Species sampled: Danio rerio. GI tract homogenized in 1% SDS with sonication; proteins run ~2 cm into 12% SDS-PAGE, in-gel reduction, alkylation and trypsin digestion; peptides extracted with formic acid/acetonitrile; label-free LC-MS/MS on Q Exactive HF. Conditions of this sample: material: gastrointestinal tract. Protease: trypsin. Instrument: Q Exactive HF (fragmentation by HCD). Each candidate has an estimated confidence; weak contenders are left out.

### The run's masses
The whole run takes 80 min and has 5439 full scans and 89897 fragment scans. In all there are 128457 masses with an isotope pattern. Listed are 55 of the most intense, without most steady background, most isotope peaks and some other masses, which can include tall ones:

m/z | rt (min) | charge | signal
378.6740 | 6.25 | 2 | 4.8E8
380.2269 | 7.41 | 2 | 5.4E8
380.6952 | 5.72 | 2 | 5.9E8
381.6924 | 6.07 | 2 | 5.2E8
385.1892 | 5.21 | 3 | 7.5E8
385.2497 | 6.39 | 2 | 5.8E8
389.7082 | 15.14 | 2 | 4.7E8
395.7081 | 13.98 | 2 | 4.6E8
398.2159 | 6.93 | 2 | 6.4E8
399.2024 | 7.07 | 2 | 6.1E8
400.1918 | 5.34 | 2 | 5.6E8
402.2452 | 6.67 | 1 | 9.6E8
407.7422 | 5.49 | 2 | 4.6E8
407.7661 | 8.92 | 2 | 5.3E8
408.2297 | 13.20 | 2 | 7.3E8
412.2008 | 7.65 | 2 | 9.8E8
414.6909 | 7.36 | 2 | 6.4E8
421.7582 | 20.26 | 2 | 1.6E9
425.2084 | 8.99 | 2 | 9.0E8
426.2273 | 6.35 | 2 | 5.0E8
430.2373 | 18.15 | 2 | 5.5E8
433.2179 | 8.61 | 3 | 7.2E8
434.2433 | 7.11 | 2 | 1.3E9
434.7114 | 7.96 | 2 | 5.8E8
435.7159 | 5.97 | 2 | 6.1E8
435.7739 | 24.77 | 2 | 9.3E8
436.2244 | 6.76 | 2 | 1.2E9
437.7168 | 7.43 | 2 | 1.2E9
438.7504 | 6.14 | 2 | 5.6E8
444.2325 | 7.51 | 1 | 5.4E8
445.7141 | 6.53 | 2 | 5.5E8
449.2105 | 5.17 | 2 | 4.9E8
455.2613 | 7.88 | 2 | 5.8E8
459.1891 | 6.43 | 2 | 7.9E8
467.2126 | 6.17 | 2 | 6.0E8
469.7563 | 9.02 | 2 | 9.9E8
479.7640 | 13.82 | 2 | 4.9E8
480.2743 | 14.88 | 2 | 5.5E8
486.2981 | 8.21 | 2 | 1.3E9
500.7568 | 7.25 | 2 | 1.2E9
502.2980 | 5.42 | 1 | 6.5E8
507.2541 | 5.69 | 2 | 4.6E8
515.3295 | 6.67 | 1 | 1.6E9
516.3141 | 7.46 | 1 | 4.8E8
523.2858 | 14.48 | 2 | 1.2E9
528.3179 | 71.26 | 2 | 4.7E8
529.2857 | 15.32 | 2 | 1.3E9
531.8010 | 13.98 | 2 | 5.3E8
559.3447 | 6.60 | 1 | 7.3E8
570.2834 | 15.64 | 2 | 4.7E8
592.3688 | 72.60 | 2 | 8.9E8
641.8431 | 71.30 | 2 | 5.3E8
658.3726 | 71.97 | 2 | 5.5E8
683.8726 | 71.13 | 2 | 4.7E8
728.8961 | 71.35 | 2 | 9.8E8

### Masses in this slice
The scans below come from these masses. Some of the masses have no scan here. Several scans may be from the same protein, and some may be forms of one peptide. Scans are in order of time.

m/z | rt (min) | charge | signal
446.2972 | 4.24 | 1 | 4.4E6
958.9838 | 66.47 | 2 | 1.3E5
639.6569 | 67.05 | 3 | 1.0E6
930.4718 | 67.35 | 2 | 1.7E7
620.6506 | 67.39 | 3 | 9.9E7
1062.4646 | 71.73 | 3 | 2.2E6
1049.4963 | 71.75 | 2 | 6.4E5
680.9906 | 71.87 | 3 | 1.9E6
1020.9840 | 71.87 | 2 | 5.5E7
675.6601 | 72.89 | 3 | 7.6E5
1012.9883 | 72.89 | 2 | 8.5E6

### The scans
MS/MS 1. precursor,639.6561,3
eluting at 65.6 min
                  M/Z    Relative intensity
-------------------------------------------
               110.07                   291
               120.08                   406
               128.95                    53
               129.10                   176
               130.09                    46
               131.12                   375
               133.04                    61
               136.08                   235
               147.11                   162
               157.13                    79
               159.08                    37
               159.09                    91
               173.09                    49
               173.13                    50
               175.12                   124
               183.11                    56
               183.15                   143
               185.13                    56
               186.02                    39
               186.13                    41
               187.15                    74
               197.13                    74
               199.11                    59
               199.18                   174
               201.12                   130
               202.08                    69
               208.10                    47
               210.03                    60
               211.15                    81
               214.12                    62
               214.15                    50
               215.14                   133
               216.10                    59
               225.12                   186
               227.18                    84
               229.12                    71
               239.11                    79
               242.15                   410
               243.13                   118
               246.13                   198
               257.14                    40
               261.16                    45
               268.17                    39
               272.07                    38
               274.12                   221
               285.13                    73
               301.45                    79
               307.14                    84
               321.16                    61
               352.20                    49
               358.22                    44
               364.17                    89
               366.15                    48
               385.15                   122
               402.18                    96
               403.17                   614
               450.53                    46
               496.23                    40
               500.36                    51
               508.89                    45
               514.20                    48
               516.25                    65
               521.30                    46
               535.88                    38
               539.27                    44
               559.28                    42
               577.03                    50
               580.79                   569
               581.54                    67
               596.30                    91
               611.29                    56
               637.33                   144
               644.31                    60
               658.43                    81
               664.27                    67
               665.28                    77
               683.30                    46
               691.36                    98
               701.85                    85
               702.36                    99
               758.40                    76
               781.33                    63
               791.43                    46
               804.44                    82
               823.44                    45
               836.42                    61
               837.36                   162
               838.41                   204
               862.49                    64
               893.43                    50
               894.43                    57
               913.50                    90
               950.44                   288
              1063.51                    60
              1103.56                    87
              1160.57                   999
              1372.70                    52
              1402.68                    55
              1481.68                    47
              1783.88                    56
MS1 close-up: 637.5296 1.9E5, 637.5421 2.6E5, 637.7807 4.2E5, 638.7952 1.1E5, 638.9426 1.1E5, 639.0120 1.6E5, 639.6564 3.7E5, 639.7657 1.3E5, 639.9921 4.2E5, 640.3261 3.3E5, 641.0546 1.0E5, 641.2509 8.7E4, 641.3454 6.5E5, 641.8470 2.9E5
Best candidate: LQC[+57.0215]LEIPILSDRD[+57.0215]C[+57.0215]K (long shot, 35%) / LQC[+57.0215]LEIPILSD[+57.0215]RDC[+57.0215]K (long shot, 35%) / anything else (long shot, 30%)
The peaks do not settle the modification site.
From: a variant or close relative of trypsin (prss59.1, F1R894), if the peptide is right
What each peak is (first sequence): y1-H2O (129.10), y1-NH3 (130.09), imm. C(cam) (133.04), y1 (147.11), a2 (214.15), b2-NH3 (225.12), b2 (242.15), y2 (307.14), b3-NH3 (385.15), b3 (402.18), internal-C[+57.0215]LE (403.17), internal-C[+57.0215]LEI (516.25), y13³⁺ (559.28), y9²⁺ (580.79), y10²⁺ (637.33), b5 (644.31), y11²⁺ (701.85), y12²⁺ (758.40), b7-H2O (836.42), y6 (837.36), y13²⁺ (838.41), y14-H2O²⁺ (893.43), y7 (950.44), y8 (1063.51), y9 (1160.57), y11 (1402.68)

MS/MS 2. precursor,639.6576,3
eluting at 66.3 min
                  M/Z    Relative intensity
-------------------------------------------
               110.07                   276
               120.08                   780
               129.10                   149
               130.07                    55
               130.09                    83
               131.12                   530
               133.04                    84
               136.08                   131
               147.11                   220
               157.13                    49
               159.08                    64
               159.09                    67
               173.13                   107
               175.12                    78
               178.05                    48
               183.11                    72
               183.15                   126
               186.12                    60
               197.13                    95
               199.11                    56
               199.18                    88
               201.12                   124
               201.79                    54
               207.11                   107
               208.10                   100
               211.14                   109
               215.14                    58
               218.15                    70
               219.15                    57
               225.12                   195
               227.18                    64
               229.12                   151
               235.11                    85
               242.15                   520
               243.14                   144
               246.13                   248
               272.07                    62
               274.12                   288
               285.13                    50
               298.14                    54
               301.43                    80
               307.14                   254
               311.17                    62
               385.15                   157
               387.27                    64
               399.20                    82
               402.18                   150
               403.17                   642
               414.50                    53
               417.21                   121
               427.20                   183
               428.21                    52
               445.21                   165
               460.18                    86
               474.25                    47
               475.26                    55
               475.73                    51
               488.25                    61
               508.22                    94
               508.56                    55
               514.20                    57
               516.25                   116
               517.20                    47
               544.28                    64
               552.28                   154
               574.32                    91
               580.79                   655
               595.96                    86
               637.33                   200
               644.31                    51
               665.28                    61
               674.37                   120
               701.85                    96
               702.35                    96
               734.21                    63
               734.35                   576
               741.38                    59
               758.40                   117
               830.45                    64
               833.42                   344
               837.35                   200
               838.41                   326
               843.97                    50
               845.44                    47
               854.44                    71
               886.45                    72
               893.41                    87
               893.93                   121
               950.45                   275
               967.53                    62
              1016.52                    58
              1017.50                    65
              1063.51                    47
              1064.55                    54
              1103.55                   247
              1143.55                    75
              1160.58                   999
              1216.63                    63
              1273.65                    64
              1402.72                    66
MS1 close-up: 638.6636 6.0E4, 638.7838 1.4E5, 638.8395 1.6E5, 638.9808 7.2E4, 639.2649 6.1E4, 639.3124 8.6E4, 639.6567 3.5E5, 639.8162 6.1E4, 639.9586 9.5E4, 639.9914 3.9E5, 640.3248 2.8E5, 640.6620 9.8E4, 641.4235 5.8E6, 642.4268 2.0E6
Best candidate: LQC[+57.0215]LEIPILSDRD[+57.0215]C[+57.0215]K (long shot, 35%) / LQC[+57.0215]LEIPILSD[+57.0215]RDC[+57.0215]K (long shot, 35%) / anything else (long shot, 30%)
The peaks do not settle the modification site.
From: a variant or close relative of trypsin (prss59.1, F1R894), if the peptide is right
What each peak is (first sequence): y1-H2O (129.10), y1-NH3 (130.09), imm. C(cam) (133.04), y1 (147.11), b2-NH3 (225.12), b2 (242.15), y2 (307.14), b3-NH3 (385.15), b3 (402.18), internal-C[+57.0215]LE (403.17), y7²⁺ (475.73), internal-C[+57.0215]LEI (516.25), y9²⁺ (580.79), y10²⁺ (637.33), b5 (644.31), y11²⁺ (701.85), y11²⁺+i (702.35), y12²⁺ (758.40), y6 (837.35), y13²⁺ (838.41), b7 (854.44), y14-NH3²⁺ (893.93), y7 (950.45), b8 (967.53), y8 (1063.51), y9-NH3 (1143.55), y9 (1160.58), y10 (1273.65), y11 (1402.72)

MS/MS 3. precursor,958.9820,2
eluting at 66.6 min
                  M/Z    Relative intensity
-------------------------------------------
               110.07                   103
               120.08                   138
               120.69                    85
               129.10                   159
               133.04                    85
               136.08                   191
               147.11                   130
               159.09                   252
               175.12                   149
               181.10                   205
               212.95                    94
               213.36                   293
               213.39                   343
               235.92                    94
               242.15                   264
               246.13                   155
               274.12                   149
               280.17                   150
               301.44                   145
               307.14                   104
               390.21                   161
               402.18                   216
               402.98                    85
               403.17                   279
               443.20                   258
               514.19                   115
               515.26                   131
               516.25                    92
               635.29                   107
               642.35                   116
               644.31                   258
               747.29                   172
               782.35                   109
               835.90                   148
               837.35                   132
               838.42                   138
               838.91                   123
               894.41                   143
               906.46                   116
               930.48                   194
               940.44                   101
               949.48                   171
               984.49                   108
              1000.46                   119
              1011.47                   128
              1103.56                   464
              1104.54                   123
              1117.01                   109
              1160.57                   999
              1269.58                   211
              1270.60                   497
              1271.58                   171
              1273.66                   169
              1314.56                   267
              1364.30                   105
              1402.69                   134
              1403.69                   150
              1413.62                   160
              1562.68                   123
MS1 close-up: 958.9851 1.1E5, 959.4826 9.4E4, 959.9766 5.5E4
Best candidate: LQC[+57.0215]LEIPILSDRD[+57.0215]C[+57.0215]K (likely, 70%) / anything else (long shot, 30%)
From: a variant or close relative of trypsin (prss59.1, F1R894), if the peptide is right
What each peak is: y1-H2O (129.10), imm. C(cam) (133.04), y1 (147.11), b2 (242.15), y2 (307.14), b3 (402.18), internal-C[+57.0215]LE (403.17), b4 (515.26), internal-C[+57.0215]LEI (516.25), y4 (635.29), b5 (644.31), y6 (837.35), y13²⁺ (838.42), y9 (1160.57), y10 (1273.66), y11 (1402.69), y11+i (1403.69)

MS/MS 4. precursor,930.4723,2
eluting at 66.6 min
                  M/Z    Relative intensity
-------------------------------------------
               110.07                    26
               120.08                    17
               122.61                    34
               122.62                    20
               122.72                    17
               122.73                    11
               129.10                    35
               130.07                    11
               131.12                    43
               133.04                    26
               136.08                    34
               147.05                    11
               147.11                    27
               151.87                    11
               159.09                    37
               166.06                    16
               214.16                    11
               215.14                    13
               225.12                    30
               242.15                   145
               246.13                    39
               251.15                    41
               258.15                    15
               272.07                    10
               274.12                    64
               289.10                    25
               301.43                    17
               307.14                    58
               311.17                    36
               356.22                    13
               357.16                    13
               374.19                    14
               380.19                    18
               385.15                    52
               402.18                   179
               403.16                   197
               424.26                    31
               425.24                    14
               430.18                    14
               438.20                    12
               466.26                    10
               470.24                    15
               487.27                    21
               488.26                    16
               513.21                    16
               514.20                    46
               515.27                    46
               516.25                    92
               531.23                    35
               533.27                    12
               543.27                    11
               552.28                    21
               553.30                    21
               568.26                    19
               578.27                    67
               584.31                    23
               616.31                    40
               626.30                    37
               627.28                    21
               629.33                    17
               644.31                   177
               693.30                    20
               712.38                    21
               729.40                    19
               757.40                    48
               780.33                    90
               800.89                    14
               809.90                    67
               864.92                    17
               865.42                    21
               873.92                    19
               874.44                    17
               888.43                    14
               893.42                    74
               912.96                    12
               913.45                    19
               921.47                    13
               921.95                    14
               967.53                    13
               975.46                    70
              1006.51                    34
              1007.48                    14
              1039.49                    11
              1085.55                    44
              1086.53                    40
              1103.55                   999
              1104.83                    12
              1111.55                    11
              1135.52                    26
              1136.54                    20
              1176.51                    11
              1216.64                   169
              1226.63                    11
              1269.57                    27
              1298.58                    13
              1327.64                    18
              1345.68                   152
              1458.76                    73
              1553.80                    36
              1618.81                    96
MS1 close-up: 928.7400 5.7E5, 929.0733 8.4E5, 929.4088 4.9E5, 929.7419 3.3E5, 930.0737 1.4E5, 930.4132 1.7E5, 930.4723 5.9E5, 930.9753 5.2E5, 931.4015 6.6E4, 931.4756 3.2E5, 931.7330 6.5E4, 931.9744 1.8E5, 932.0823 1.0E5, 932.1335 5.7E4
Best candidate: LQC[+57.0215]LEIPILSDRDC[+57.0215]K (near certain, 99%)
From: a variant or close relative of trypsin (prss59.1, F1R894)
What each peak is: y1-H2O (129.10), imm. C(cam) (133.04), y1 (147.11), a2 (214.16), b2-NH3 (225.12), b2 (242.15), internal-C[+57.0215]L-CO (246.13), internal-C[+57.0215]L (274.12), internal-QC[+57.0215] (289.10), y2 (307.14), internal-LEI (356.22), a3 (374.19), b3-NH3 (385.15), b3 (402.18), internal-C[+57.0215]LE (403.16), a4 (487.27), b4 (515.27), internal-C[+57.0215]LEI (516.25), internal-QC[+57.0215]LE (531.23), y9-H2O²⁺ (543.27), y9²⁺ (552.28), y4 (578.27), a5 (616.31), b5-H2O (626.30), b5-NH3 (627.28), b5 (644.31), y5 (693.30), a6 (729.40), b6 (757.40), y6 (780.33), y13-H2O²⁺ (800.89), y13²⁺ (809.90), y14-H2O²⁺ (864.92), y14-NH3²⁺ (865.42), y14²⁺ (873.92), y7 (893.42), precursor-H2O²⁺ (921.47), precursor-NH3²⁺ (921.95), b8 (967.53), y8 (1006.51), y9-H2O (1085.55), y9-NH3 (1086.53), y9 (1103.55), y10 (1216.64), y11 (1345.68), y12 (1458.76), b13 (1553.80), y13 (1618.81)

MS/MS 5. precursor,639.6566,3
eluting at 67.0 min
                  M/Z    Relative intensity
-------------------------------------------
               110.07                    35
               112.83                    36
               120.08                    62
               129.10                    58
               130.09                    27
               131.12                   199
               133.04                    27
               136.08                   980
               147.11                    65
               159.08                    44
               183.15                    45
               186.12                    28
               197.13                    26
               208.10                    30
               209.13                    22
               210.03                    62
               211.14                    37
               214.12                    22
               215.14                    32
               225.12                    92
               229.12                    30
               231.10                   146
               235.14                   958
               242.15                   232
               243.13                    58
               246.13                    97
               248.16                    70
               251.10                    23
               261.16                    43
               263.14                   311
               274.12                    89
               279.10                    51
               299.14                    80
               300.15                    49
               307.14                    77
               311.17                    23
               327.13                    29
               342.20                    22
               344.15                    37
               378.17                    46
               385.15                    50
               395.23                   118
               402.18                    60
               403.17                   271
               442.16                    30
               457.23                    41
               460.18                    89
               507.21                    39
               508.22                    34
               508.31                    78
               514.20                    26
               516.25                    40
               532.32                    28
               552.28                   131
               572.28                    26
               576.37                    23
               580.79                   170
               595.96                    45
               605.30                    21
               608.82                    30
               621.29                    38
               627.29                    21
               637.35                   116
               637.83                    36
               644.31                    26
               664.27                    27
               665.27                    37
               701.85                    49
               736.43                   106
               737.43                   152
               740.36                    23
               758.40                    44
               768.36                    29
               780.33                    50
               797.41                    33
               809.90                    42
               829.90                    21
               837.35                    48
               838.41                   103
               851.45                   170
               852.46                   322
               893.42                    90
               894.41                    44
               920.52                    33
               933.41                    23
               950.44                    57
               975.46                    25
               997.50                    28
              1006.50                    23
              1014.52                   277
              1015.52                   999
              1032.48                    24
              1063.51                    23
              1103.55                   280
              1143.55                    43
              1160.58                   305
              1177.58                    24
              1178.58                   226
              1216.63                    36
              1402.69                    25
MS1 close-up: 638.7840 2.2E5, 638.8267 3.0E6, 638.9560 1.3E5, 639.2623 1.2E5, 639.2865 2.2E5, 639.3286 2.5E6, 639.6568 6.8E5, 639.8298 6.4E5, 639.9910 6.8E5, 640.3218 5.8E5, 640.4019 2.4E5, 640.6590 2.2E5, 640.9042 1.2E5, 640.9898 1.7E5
Best candidate: LQC[+57.0215]LEIPILSDRD[+57.0215]C[+57.0215]K (long shot, 35%) / LQC[+57.0215]LEIPILSD[+57.0215]RDC[+57.0215]K (long shot, 35%) / anything else (long shot, 30%)
The peaks do not settle the modification site.
From: a variant or close relative of trypsin (prss59.1, F1R894), if the peptide is right
What each peak is (first sequence): y1-H2O (129.10), y1-NH3 (130.09), imm. C(cam) (133.04), y1 (147.11), b2-NH3 (225.12), y3-H2O²⁺ (231.10), b2 (242.15), y2 (307.14), b3-NH3 (385.15), b3 (402.18), y9-NH3²⁺ (572.28), y9²⁺ (580.79), b5-NH3 (627.29), b5 (644.31), y11²⁺ (701.85), b6-NH3 (740.36), y12²⁺ (758.40), y13-NH3²⁺ (829.90), y6 (837.35), y13²⁺ (838.41), y7-NH3 (933.41), y7 (950.44), y8 (1063.51), y9-NH3 (1143.55), y9 (1160.58)

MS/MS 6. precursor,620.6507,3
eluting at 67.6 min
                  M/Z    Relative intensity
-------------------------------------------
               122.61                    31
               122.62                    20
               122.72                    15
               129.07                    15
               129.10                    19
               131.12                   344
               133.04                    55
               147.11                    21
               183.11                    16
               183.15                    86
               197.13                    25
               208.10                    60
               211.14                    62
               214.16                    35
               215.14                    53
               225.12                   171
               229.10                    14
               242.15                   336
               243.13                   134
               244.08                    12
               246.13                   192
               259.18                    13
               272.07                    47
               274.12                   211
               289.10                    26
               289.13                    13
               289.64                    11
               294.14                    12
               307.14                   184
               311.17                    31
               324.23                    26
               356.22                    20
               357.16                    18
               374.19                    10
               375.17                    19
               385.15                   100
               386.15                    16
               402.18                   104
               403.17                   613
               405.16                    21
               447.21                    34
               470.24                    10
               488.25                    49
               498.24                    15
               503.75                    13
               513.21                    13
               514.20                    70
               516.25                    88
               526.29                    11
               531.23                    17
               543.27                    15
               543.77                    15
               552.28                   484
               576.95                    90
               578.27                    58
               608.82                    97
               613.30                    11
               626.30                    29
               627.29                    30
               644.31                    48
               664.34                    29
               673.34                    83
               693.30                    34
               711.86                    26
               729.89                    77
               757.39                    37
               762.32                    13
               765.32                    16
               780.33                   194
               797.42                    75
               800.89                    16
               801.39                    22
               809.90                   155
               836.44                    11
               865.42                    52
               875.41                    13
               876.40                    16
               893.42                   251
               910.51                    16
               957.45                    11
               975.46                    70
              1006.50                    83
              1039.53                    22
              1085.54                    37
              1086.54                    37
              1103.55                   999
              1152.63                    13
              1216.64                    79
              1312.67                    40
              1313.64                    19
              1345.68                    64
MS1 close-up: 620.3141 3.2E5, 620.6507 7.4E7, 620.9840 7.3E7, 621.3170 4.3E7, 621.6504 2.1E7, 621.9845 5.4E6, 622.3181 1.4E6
The same neutral mass as scan 4, in a different charge state. Shared peaks include scan 4's y6, y7, y8, y9, y9²⁺, y10, y11 and y13²⁺.
Best candidate: LQC[+57.0215]LEIPILSDRDC[+57.0215]K (near certain, 99%)
From: a variant or close relative of trypsin (prss59.1, F1R894)
What each peak is: y1-H2O (129.10), imm. C(cam) (133.04), y1 (147.11), internal-IP-CO (183.15), internal-IP (211.14), a2 (214.16), internal-LE-CO (215.14), b2-NH3 (225.12), b2 (242.15), internal-LE (243.13), internal-C[+57.0215]L-CO (246.13), internal-C[+57.0215]L (274.12), internal-QC[+57.0215] (289.10), y2-H2O (289.13), y4²⁺ (289.64), y2 (307.14), internal-IPI (324.23), internal-LEI (356.22), a3 (374.19), b3-NH3 (385.15), b3 (402.18), internal-C[+57.0215]LE (403.17), y7²⁺ (447.21), b4-NH3 (498.24), y8²⁺ (503.75), internal-C[+57.0215]LEI (516.25), internal-PILSD (526.29), internal-QC[+57.0215]LE (531.23), y9-H2O²⁺ (543.27), y9-H2O²⁺+i (543.77), y9²⁺ (552.28), y4 (578.27), y10²⁺ (608.82), b5-H2O (626.30), b5-NH3 (627.29), b5 (644.31), y11-H2O²⁺ (664.34), y11²⁺ (673.34), y5 (693.30), y12²⁺ (729.89), b6 (757.39), y6-H2O (762.32), y6 (780.33), y13-H2O²⁺ (800.89), y13-NH3²⁺ (801.39), y13²⁺ (809.90), b7-H2O (836.44), y14-NH3²⁺ (865.42), y7-H2O (875.41), y7-NH3 (876.40), y7 (893.42), y8 (1006.50), y9-H2O (1085.54), y9-H2O+i (1086.54), y9 (1103.55), y10 (1216.64), y11 (1345.68)

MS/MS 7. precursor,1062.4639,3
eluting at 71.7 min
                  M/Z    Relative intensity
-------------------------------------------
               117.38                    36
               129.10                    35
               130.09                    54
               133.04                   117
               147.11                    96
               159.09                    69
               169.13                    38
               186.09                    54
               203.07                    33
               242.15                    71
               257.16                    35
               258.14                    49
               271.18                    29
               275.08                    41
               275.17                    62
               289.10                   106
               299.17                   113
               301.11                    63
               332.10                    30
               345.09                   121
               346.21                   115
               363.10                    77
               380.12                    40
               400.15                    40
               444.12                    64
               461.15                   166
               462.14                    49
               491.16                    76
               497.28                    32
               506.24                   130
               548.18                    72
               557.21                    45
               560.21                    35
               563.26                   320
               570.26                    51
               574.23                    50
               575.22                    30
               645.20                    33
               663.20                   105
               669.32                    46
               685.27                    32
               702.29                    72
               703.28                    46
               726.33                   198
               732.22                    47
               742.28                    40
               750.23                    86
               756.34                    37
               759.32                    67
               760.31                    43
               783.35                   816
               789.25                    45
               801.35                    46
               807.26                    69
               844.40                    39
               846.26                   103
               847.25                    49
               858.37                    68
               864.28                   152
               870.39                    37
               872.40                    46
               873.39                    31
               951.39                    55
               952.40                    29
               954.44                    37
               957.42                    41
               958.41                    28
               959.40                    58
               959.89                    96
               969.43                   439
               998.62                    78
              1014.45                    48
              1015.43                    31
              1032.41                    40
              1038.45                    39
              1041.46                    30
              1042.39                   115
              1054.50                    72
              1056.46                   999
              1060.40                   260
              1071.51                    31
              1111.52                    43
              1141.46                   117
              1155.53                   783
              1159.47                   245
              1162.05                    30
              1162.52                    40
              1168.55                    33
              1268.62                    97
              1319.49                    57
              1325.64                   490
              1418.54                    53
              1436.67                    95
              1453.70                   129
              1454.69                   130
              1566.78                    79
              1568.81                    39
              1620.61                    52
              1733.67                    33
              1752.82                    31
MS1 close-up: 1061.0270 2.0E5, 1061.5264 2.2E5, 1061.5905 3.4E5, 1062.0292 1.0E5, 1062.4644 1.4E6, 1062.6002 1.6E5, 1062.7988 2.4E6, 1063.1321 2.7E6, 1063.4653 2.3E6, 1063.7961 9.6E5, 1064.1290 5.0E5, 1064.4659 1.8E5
Best candidate: DSC[+57.0215]QGDSGGPVVC[+57.0215]NGELQGIVSWGYGC[+57.0215]AQK (near certain, 99%)
From: a variant or close relative of trypsin (prss59.1, F1R894)
What each peak is: y1-H2O (129.10), y1-NH3 (130.09), imm. C(cam) (133.04), y1 (147.11), imm. W (159.09), internal-QG (186.09), b2 (203.07), internal-LQ (242.15), y2-H2O (257.16), y2-NH3 (258.14), internal-C[+57.0215]N (275.08), y2 (275.17), internal-C[+57.0215]Q (289.10), internal-LQG (299.17), internal-QGD (301.11), internal-C[+57.0215]NG (332.10), b3-H2O (345.09), y3 (346.21), b3 (363.10), internal-C[+57.0215]QGD (461.15), b4 (491.16), y4 (506.24), b5 (548.18), y5 (563.26), b6-H2O (645.20), b6 (663.20), y6 (726.33), b7-H2O (732.22), b7 (750.23), y7 (783.35), b8-H2O (789.25), b8 (807.26), b9-H2O (846.26), b9-NH3 (847.25), b9 (864.28), y8-NH3 (952.40), y8 (969.43), a11 (1032.41), y9-H2O (1038.45), b11-H2O (1042.39), y19-H2O²⁺ (1054.50), y9 (1056.46), b11 (1060.40), b12-H2O (1141.46), y10 (1155.53), b12 (1159.47), y11 (1268.62), b13 (1319.49), y12 (1325.64), y13-NH3 (1436.67), y13 (1453.70), y13+i (1454.69), y14 (1566.78)

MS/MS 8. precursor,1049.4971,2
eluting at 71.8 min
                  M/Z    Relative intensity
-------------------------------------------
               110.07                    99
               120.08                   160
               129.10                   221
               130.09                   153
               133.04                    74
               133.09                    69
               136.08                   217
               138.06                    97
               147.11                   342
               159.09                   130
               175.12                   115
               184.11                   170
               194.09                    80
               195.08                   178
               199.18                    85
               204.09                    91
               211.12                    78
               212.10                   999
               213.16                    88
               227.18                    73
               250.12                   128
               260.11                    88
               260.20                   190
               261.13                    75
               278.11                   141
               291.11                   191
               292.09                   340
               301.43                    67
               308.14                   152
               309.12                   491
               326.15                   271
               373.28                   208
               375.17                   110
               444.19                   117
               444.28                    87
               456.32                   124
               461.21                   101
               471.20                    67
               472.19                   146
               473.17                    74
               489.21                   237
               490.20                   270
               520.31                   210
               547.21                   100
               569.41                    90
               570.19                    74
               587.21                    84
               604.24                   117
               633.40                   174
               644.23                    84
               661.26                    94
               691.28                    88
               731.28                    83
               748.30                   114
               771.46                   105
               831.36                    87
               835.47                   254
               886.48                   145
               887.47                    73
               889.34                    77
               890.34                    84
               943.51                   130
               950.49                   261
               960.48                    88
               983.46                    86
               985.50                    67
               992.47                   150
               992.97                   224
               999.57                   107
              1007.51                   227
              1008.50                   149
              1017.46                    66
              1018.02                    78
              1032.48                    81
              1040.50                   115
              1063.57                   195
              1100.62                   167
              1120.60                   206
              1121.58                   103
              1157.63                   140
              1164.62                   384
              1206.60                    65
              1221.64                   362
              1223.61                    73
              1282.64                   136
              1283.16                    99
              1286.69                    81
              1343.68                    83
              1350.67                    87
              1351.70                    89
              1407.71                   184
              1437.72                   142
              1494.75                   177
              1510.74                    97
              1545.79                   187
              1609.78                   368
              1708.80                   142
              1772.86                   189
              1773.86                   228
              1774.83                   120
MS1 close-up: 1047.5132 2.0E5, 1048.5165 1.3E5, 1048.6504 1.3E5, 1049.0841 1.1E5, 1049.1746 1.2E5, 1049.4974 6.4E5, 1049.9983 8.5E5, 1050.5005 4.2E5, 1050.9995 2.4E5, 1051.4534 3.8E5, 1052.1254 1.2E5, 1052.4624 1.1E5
Best candidate: NPNYDSWTID[+57.0215]SDIM[+15.9949]LIK (likely, 65%) / anything else (long shot, 35%)
From: a variant or close relative of trypsin (prss59.1, F1R894), if the peptide is right
What each peak is: y1-H2O (129.10), y1-NH3 (130.09), imm. Y (136.08), y1 (147.11), imm. W (159.09), a2 (184.11), b2-H2O (194.09), b2-NH3 (195.08), internal-LI-CO (199.18), b2 (212.10), internal-LI (227.18), internal-NY-CO (250.12), y2 (260.20), internal-IM[+15.9949] (261.13), internal-NY (278.11), b3-H2O (308.14), b3-NH3 (309.12), b3 (326.15), y3 (373.28), internal-PNY (375.17), y4-CH4SO (456.32), b4-H2O (471.20), b4-NH3 (472.19), b4 (489.21), internal-PNYD (490.20), y4 (520.31), y5-CH4SO (569.41), b5-NH3 (587.21), b5 (604.24), y5 (633.40), y7-CH4SO (771.46), y7 (835.47), y8-CH4SO (943.51), y16-CH4SO²⁺ (960.48), y16-H2O²⁺ (983.46), y16²⁺ (992.47), y16²⁺+i (992.97), y8 (1007.51), precursor-H2O²⁺ (1040.50), y9 (1120.60), y10 (1221.64), y11 (1407.71), y12 (1494.75), y13-CH4SO (1545.79), y13 (1609.78), y14 (1772.86), y14+i (1773.86)

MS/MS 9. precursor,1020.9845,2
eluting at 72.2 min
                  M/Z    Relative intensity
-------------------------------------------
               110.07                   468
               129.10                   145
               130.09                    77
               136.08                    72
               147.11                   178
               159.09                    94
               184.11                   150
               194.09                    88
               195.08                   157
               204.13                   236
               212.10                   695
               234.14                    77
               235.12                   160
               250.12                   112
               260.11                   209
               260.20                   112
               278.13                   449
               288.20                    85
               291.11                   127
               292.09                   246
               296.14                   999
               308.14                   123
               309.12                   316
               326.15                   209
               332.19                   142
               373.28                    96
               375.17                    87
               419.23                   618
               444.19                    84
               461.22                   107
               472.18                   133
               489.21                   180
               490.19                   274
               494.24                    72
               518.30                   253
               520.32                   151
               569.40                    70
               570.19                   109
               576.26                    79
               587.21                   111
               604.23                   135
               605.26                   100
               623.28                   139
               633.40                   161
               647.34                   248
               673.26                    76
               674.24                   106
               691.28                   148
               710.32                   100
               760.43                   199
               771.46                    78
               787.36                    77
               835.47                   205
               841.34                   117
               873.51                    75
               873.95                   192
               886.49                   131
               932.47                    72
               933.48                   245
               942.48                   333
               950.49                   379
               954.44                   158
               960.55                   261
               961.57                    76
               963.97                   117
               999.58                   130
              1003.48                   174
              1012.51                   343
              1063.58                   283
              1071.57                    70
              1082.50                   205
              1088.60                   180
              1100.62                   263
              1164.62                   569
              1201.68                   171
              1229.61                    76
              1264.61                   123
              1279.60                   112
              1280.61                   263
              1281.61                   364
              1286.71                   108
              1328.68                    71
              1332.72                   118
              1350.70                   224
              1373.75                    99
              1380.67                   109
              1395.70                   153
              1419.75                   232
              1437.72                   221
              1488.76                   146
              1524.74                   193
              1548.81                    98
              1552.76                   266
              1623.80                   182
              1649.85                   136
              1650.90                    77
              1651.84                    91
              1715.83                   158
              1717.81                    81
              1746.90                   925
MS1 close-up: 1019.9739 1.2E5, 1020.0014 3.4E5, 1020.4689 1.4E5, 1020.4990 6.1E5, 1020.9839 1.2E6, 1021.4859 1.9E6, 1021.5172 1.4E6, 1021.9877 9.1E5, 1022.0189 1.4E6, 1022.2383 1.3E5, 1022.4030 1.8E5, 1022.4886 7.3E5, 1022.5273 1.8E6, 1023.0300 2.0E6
Best candidate: NPNYDSWTIDSDIM[+15.9949]LIK (near certain, 99%)
From: a variant or close relative of trypsin (prss59.1, F1R894)
What each peak is: y1-H2O (129.10), y1-NH3 (130.09), imm. Y (136.08), y1 (147.11), imm. W (159.09), a2 (184.11), b2-H2O (194.09), b2-NH3 (195.08), b2 (212.10), y2 (260.20), b3-H2O (308.14), b3-NH3 (309.12), b3 (326.15), y3 (373.28), a4 (461.22), b4-NH3 (472.18), b4 (489.21), internal-PNYD (490.19), y4 (520.32), y5-CH4SO (569.40), b5-NH3 (587.21), b5 (604.23), y5 (633.40), b6-H2O (673.26), b6-NH3 (674.24), b6 (691.28), y7-CH4SO (771.46), y7 (835.47), y8-CH4SO (886.49), y8-H2O (932.47), y8-NH3 (933.48), y8 (950.49), y16²⁺ (963.97), y9-CH4SO (999.58), y9 (1063.58), y10-CH4SO (1100.62), y10 (1164.62), y11 (1350.70), y12 (1437.72), y13-CH4SO (1488.76), y13 (1552.76), y14 (1715.83)

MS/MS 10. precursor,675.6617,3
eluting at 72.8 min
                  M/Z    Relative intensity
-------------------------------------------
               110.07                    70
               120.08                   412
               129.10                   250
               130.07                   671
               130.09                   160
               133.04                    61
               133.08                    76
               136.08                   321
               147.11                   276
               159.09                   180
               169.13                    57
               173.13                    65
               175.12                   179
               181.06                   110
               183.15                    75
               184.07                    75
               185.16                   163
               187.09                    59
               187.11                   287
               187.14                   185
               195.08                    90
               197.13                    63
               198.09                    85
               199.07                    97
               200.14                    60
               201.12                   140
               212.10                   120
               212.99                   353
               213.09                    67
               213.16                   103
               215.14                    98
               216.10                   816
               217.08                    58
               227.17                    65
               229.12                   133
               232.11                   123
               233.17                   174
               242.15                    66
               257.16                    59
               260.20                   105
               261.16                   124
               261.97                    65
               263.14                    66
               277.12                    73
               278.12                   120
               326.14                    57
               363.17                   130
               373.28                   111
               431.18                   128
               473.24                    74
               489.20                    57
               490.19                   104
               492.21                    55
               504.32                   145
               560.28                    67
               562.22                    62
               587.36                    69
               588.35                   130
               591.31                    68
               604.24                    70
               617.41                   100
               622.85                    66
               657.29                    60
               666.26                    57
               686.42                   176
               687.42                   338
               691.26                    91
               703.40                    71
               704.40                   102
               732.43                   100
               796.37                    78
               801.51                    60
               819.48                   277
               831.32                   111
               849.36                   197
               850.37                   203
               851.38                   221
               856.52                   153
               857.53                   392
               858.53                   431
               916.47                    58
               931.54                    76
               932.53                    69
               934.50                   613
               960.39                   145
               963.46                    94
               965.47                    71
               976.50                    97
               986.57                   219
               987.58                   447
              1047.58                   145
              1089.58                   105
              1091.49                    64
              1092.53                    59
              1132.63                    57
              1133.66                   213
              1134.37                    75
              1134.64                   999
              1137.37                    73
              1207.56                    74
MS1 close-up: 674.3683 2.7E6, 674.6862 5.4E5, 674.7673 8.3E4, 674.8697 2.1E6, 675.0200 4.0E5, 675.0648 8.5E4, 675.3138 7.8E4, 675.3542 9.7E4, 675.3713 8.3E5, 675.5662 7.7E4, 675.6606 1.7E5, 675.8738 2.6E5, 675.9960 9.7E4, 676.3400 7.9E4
Relative to scan 9, this peptide measures about 15.99 Da lighter. Recurring here: that scan's b2, b4, b5, y1, y2 and y3. Moved by the same mass: that scan's y4 to 504.32, y5 to 617.41, y7 to 819.48, y8 to 934.50, y9 to 1047.58.
Best candidate: NPNYDSWTIDSDIMLIK (near certain, 99%)
From: a variant or close relative of trypsin (prss59.1, F1R894)
What each peak is: y1-H2O (129.10), y1-NH3 (130.09), imm. Y (136.08), y1 (147.11), imm. W (159.09), y3²⁺ (187.14), b2-NH3 (195.08), b2 (212.10), y2 (260.20), y3 (373.28), internal-IDSD (431.18), internal-DIML (473.24), b4 (489.20), internal-PNYD (490.19), y4 (504.32), b5 (604.24), y5 (617.41), b6 (691.26), y6 (732.43), y7 (819.48), y8-H2O (916.47), y8 (934.50), b8-H2O (960.39), y9 (1047.58), b9 (1091.49)

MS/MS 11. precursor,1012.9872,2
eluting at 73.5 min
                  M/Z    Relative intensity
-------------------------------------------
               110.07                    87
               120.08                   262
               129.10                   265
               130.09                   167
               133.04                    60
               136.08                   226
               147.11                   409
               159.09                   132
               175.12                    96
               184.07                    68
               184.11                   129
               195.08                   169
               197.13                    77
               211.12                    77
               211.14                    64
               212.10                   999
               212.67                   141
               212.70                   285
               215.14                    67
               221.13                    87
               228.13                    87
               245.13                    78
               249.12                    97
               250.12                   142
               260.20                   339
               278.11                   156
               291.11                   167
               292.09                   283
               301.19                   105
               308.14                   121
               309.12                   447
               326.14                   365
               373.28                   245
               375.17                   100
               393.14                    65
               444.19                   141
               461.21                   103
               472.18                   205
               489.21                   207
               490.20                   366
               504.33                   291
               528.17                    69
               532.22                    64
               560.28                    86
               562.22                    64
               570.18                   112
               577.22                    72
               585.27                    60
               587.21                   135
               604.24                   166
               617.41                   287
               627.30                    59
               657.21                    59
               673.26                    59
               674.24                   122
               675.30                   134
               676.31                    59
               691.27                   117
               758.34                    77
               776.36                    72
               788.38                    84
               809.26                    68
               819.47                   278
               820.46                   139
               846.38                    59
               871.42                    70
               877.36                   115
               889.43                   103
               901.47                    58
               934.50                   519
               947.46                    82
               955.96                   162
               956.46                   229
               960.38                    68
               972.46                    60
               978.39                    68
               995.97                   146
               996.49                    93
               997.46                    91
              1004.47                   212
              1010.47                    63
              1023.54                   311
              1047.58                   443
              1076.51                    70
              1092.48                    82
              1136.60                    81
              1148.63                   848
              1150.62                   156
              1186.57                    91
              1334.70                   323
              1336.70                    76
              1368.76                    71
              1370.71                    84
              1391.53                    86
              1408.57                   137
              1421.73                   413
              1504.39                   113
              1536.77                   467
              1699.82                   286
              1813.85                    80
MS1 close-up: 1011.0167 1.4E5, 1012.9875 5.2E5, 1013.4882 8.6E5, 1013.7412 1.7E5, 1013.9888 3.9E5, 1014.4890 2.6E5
Same neutral mass as scan 10, in a different charge state. The peaks in common include scan 10's y1, y2, y3, y4, y5, y7, y8 and y9.
Best candidate: NPNYDSWTIDSDIMLIK (near certain, 99%)
From: a variant or close relative of trypsin (prss59.1, F1R894)
What each peak is: y1-H2O (129.10), y1-NH3 (130.09), imm. Y (136.08), y1 (147.11), imm. W (159.09), a2 (184.11), b2-NH3 (195.08), internal-TI-H2O (197.13), b2 (212.10), internal-TI (215.14), internal-IM (245.13), internal-NY-CO (250.12), y2 (260.20), internal-NY (278.11), b3-H2O (308.14), b3-NH3 (309.12), b3 (326.14), y3 (373.28), internal-NYD (393.14), a4 (461.21), b4-NH3 (472.18), b4 (489.21), internal-PNYD (490.20), y4 (504.33), b5-NH3 (587.21), b5 (604.24), y5 (617.41), b6-H2O (673.26), b6-NH3 (674.24), b6 (691.27), y7 (819.47), b7 (877.36), y8 (934.50), y16-NH3²⁺ (947.46), y16²⁺ (955.96), y16²⁺+i (956.46), b8-H2O (960.38), b8 (978.39), precursor-NH3²⁺ (1004.47), y9 (1047.58), y10 (1148.63), y11 (1334.70), b12-NH3 (1391.53), b12 (1408.57), y12 (1421.73), y13 (1536.77), y14 (1699.82), y15 (1813.85)

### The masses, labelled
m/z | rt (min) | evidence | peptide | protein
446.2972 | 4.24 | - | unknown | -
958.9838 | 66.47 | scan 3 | LQC[+57.0215]LEIPILSDRD[+57.0215]C[+57.0215]K (uncertain) | a variant or close relative of prss59.1, if the peptide is right
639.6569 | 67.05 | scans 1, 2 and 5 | LQC[+57.0215]LEIPILSDRD[+57.0215]C[+57.0215]K (only a guess) | a variant or close relative of prss59.1, if the peptide is right
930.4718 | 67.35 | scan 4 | LQC[+57.0215]LEIPILSDRDC[+57.0215]K | a variant or close relative of prss59.1
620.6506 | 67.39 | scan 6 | LQC[+57.0215]LEIPILSDRDC[+57.0215]K | a variant or close relative of prss59.1
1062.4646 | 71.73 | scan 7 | DSC[+57.0215]QGDSGGPVVC[+57.0215]NGELQGIVSWGYGC[+57.0215]AQK | a variant or close relative of prss59.1
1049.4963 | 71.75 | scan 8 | NPNYDSWTID[+57.0215]SDIM[+15.9949]LIK (uncertain) | a variant or close relative of prss59.1, if the peptide is right
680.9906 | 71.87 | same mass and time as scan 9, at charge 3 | NPNYDSWTIDSDIM[+15.9949]LIK | a variant or close relative of prss59.1
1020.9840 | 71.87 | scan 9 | NPNYDSWTIDSDIM[+15.9949]LIK | a variant or close relative of prss59.1
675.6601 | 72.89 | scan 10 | NPNYDSWTIDSDIMLIK | a variant or close relative of prss59.1
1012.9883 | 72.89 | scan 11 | NPNYDSWTIDSDIMLIK | a variant or close relative of prss59.1

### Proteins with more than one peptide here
- Scans 4, 6, 7, 9, 10 and 11: 3 peptides of trypsin (prss59.1, F1R894) or of its close relatives. Scans 1, 2, 3, 5 and 8 may belong here too.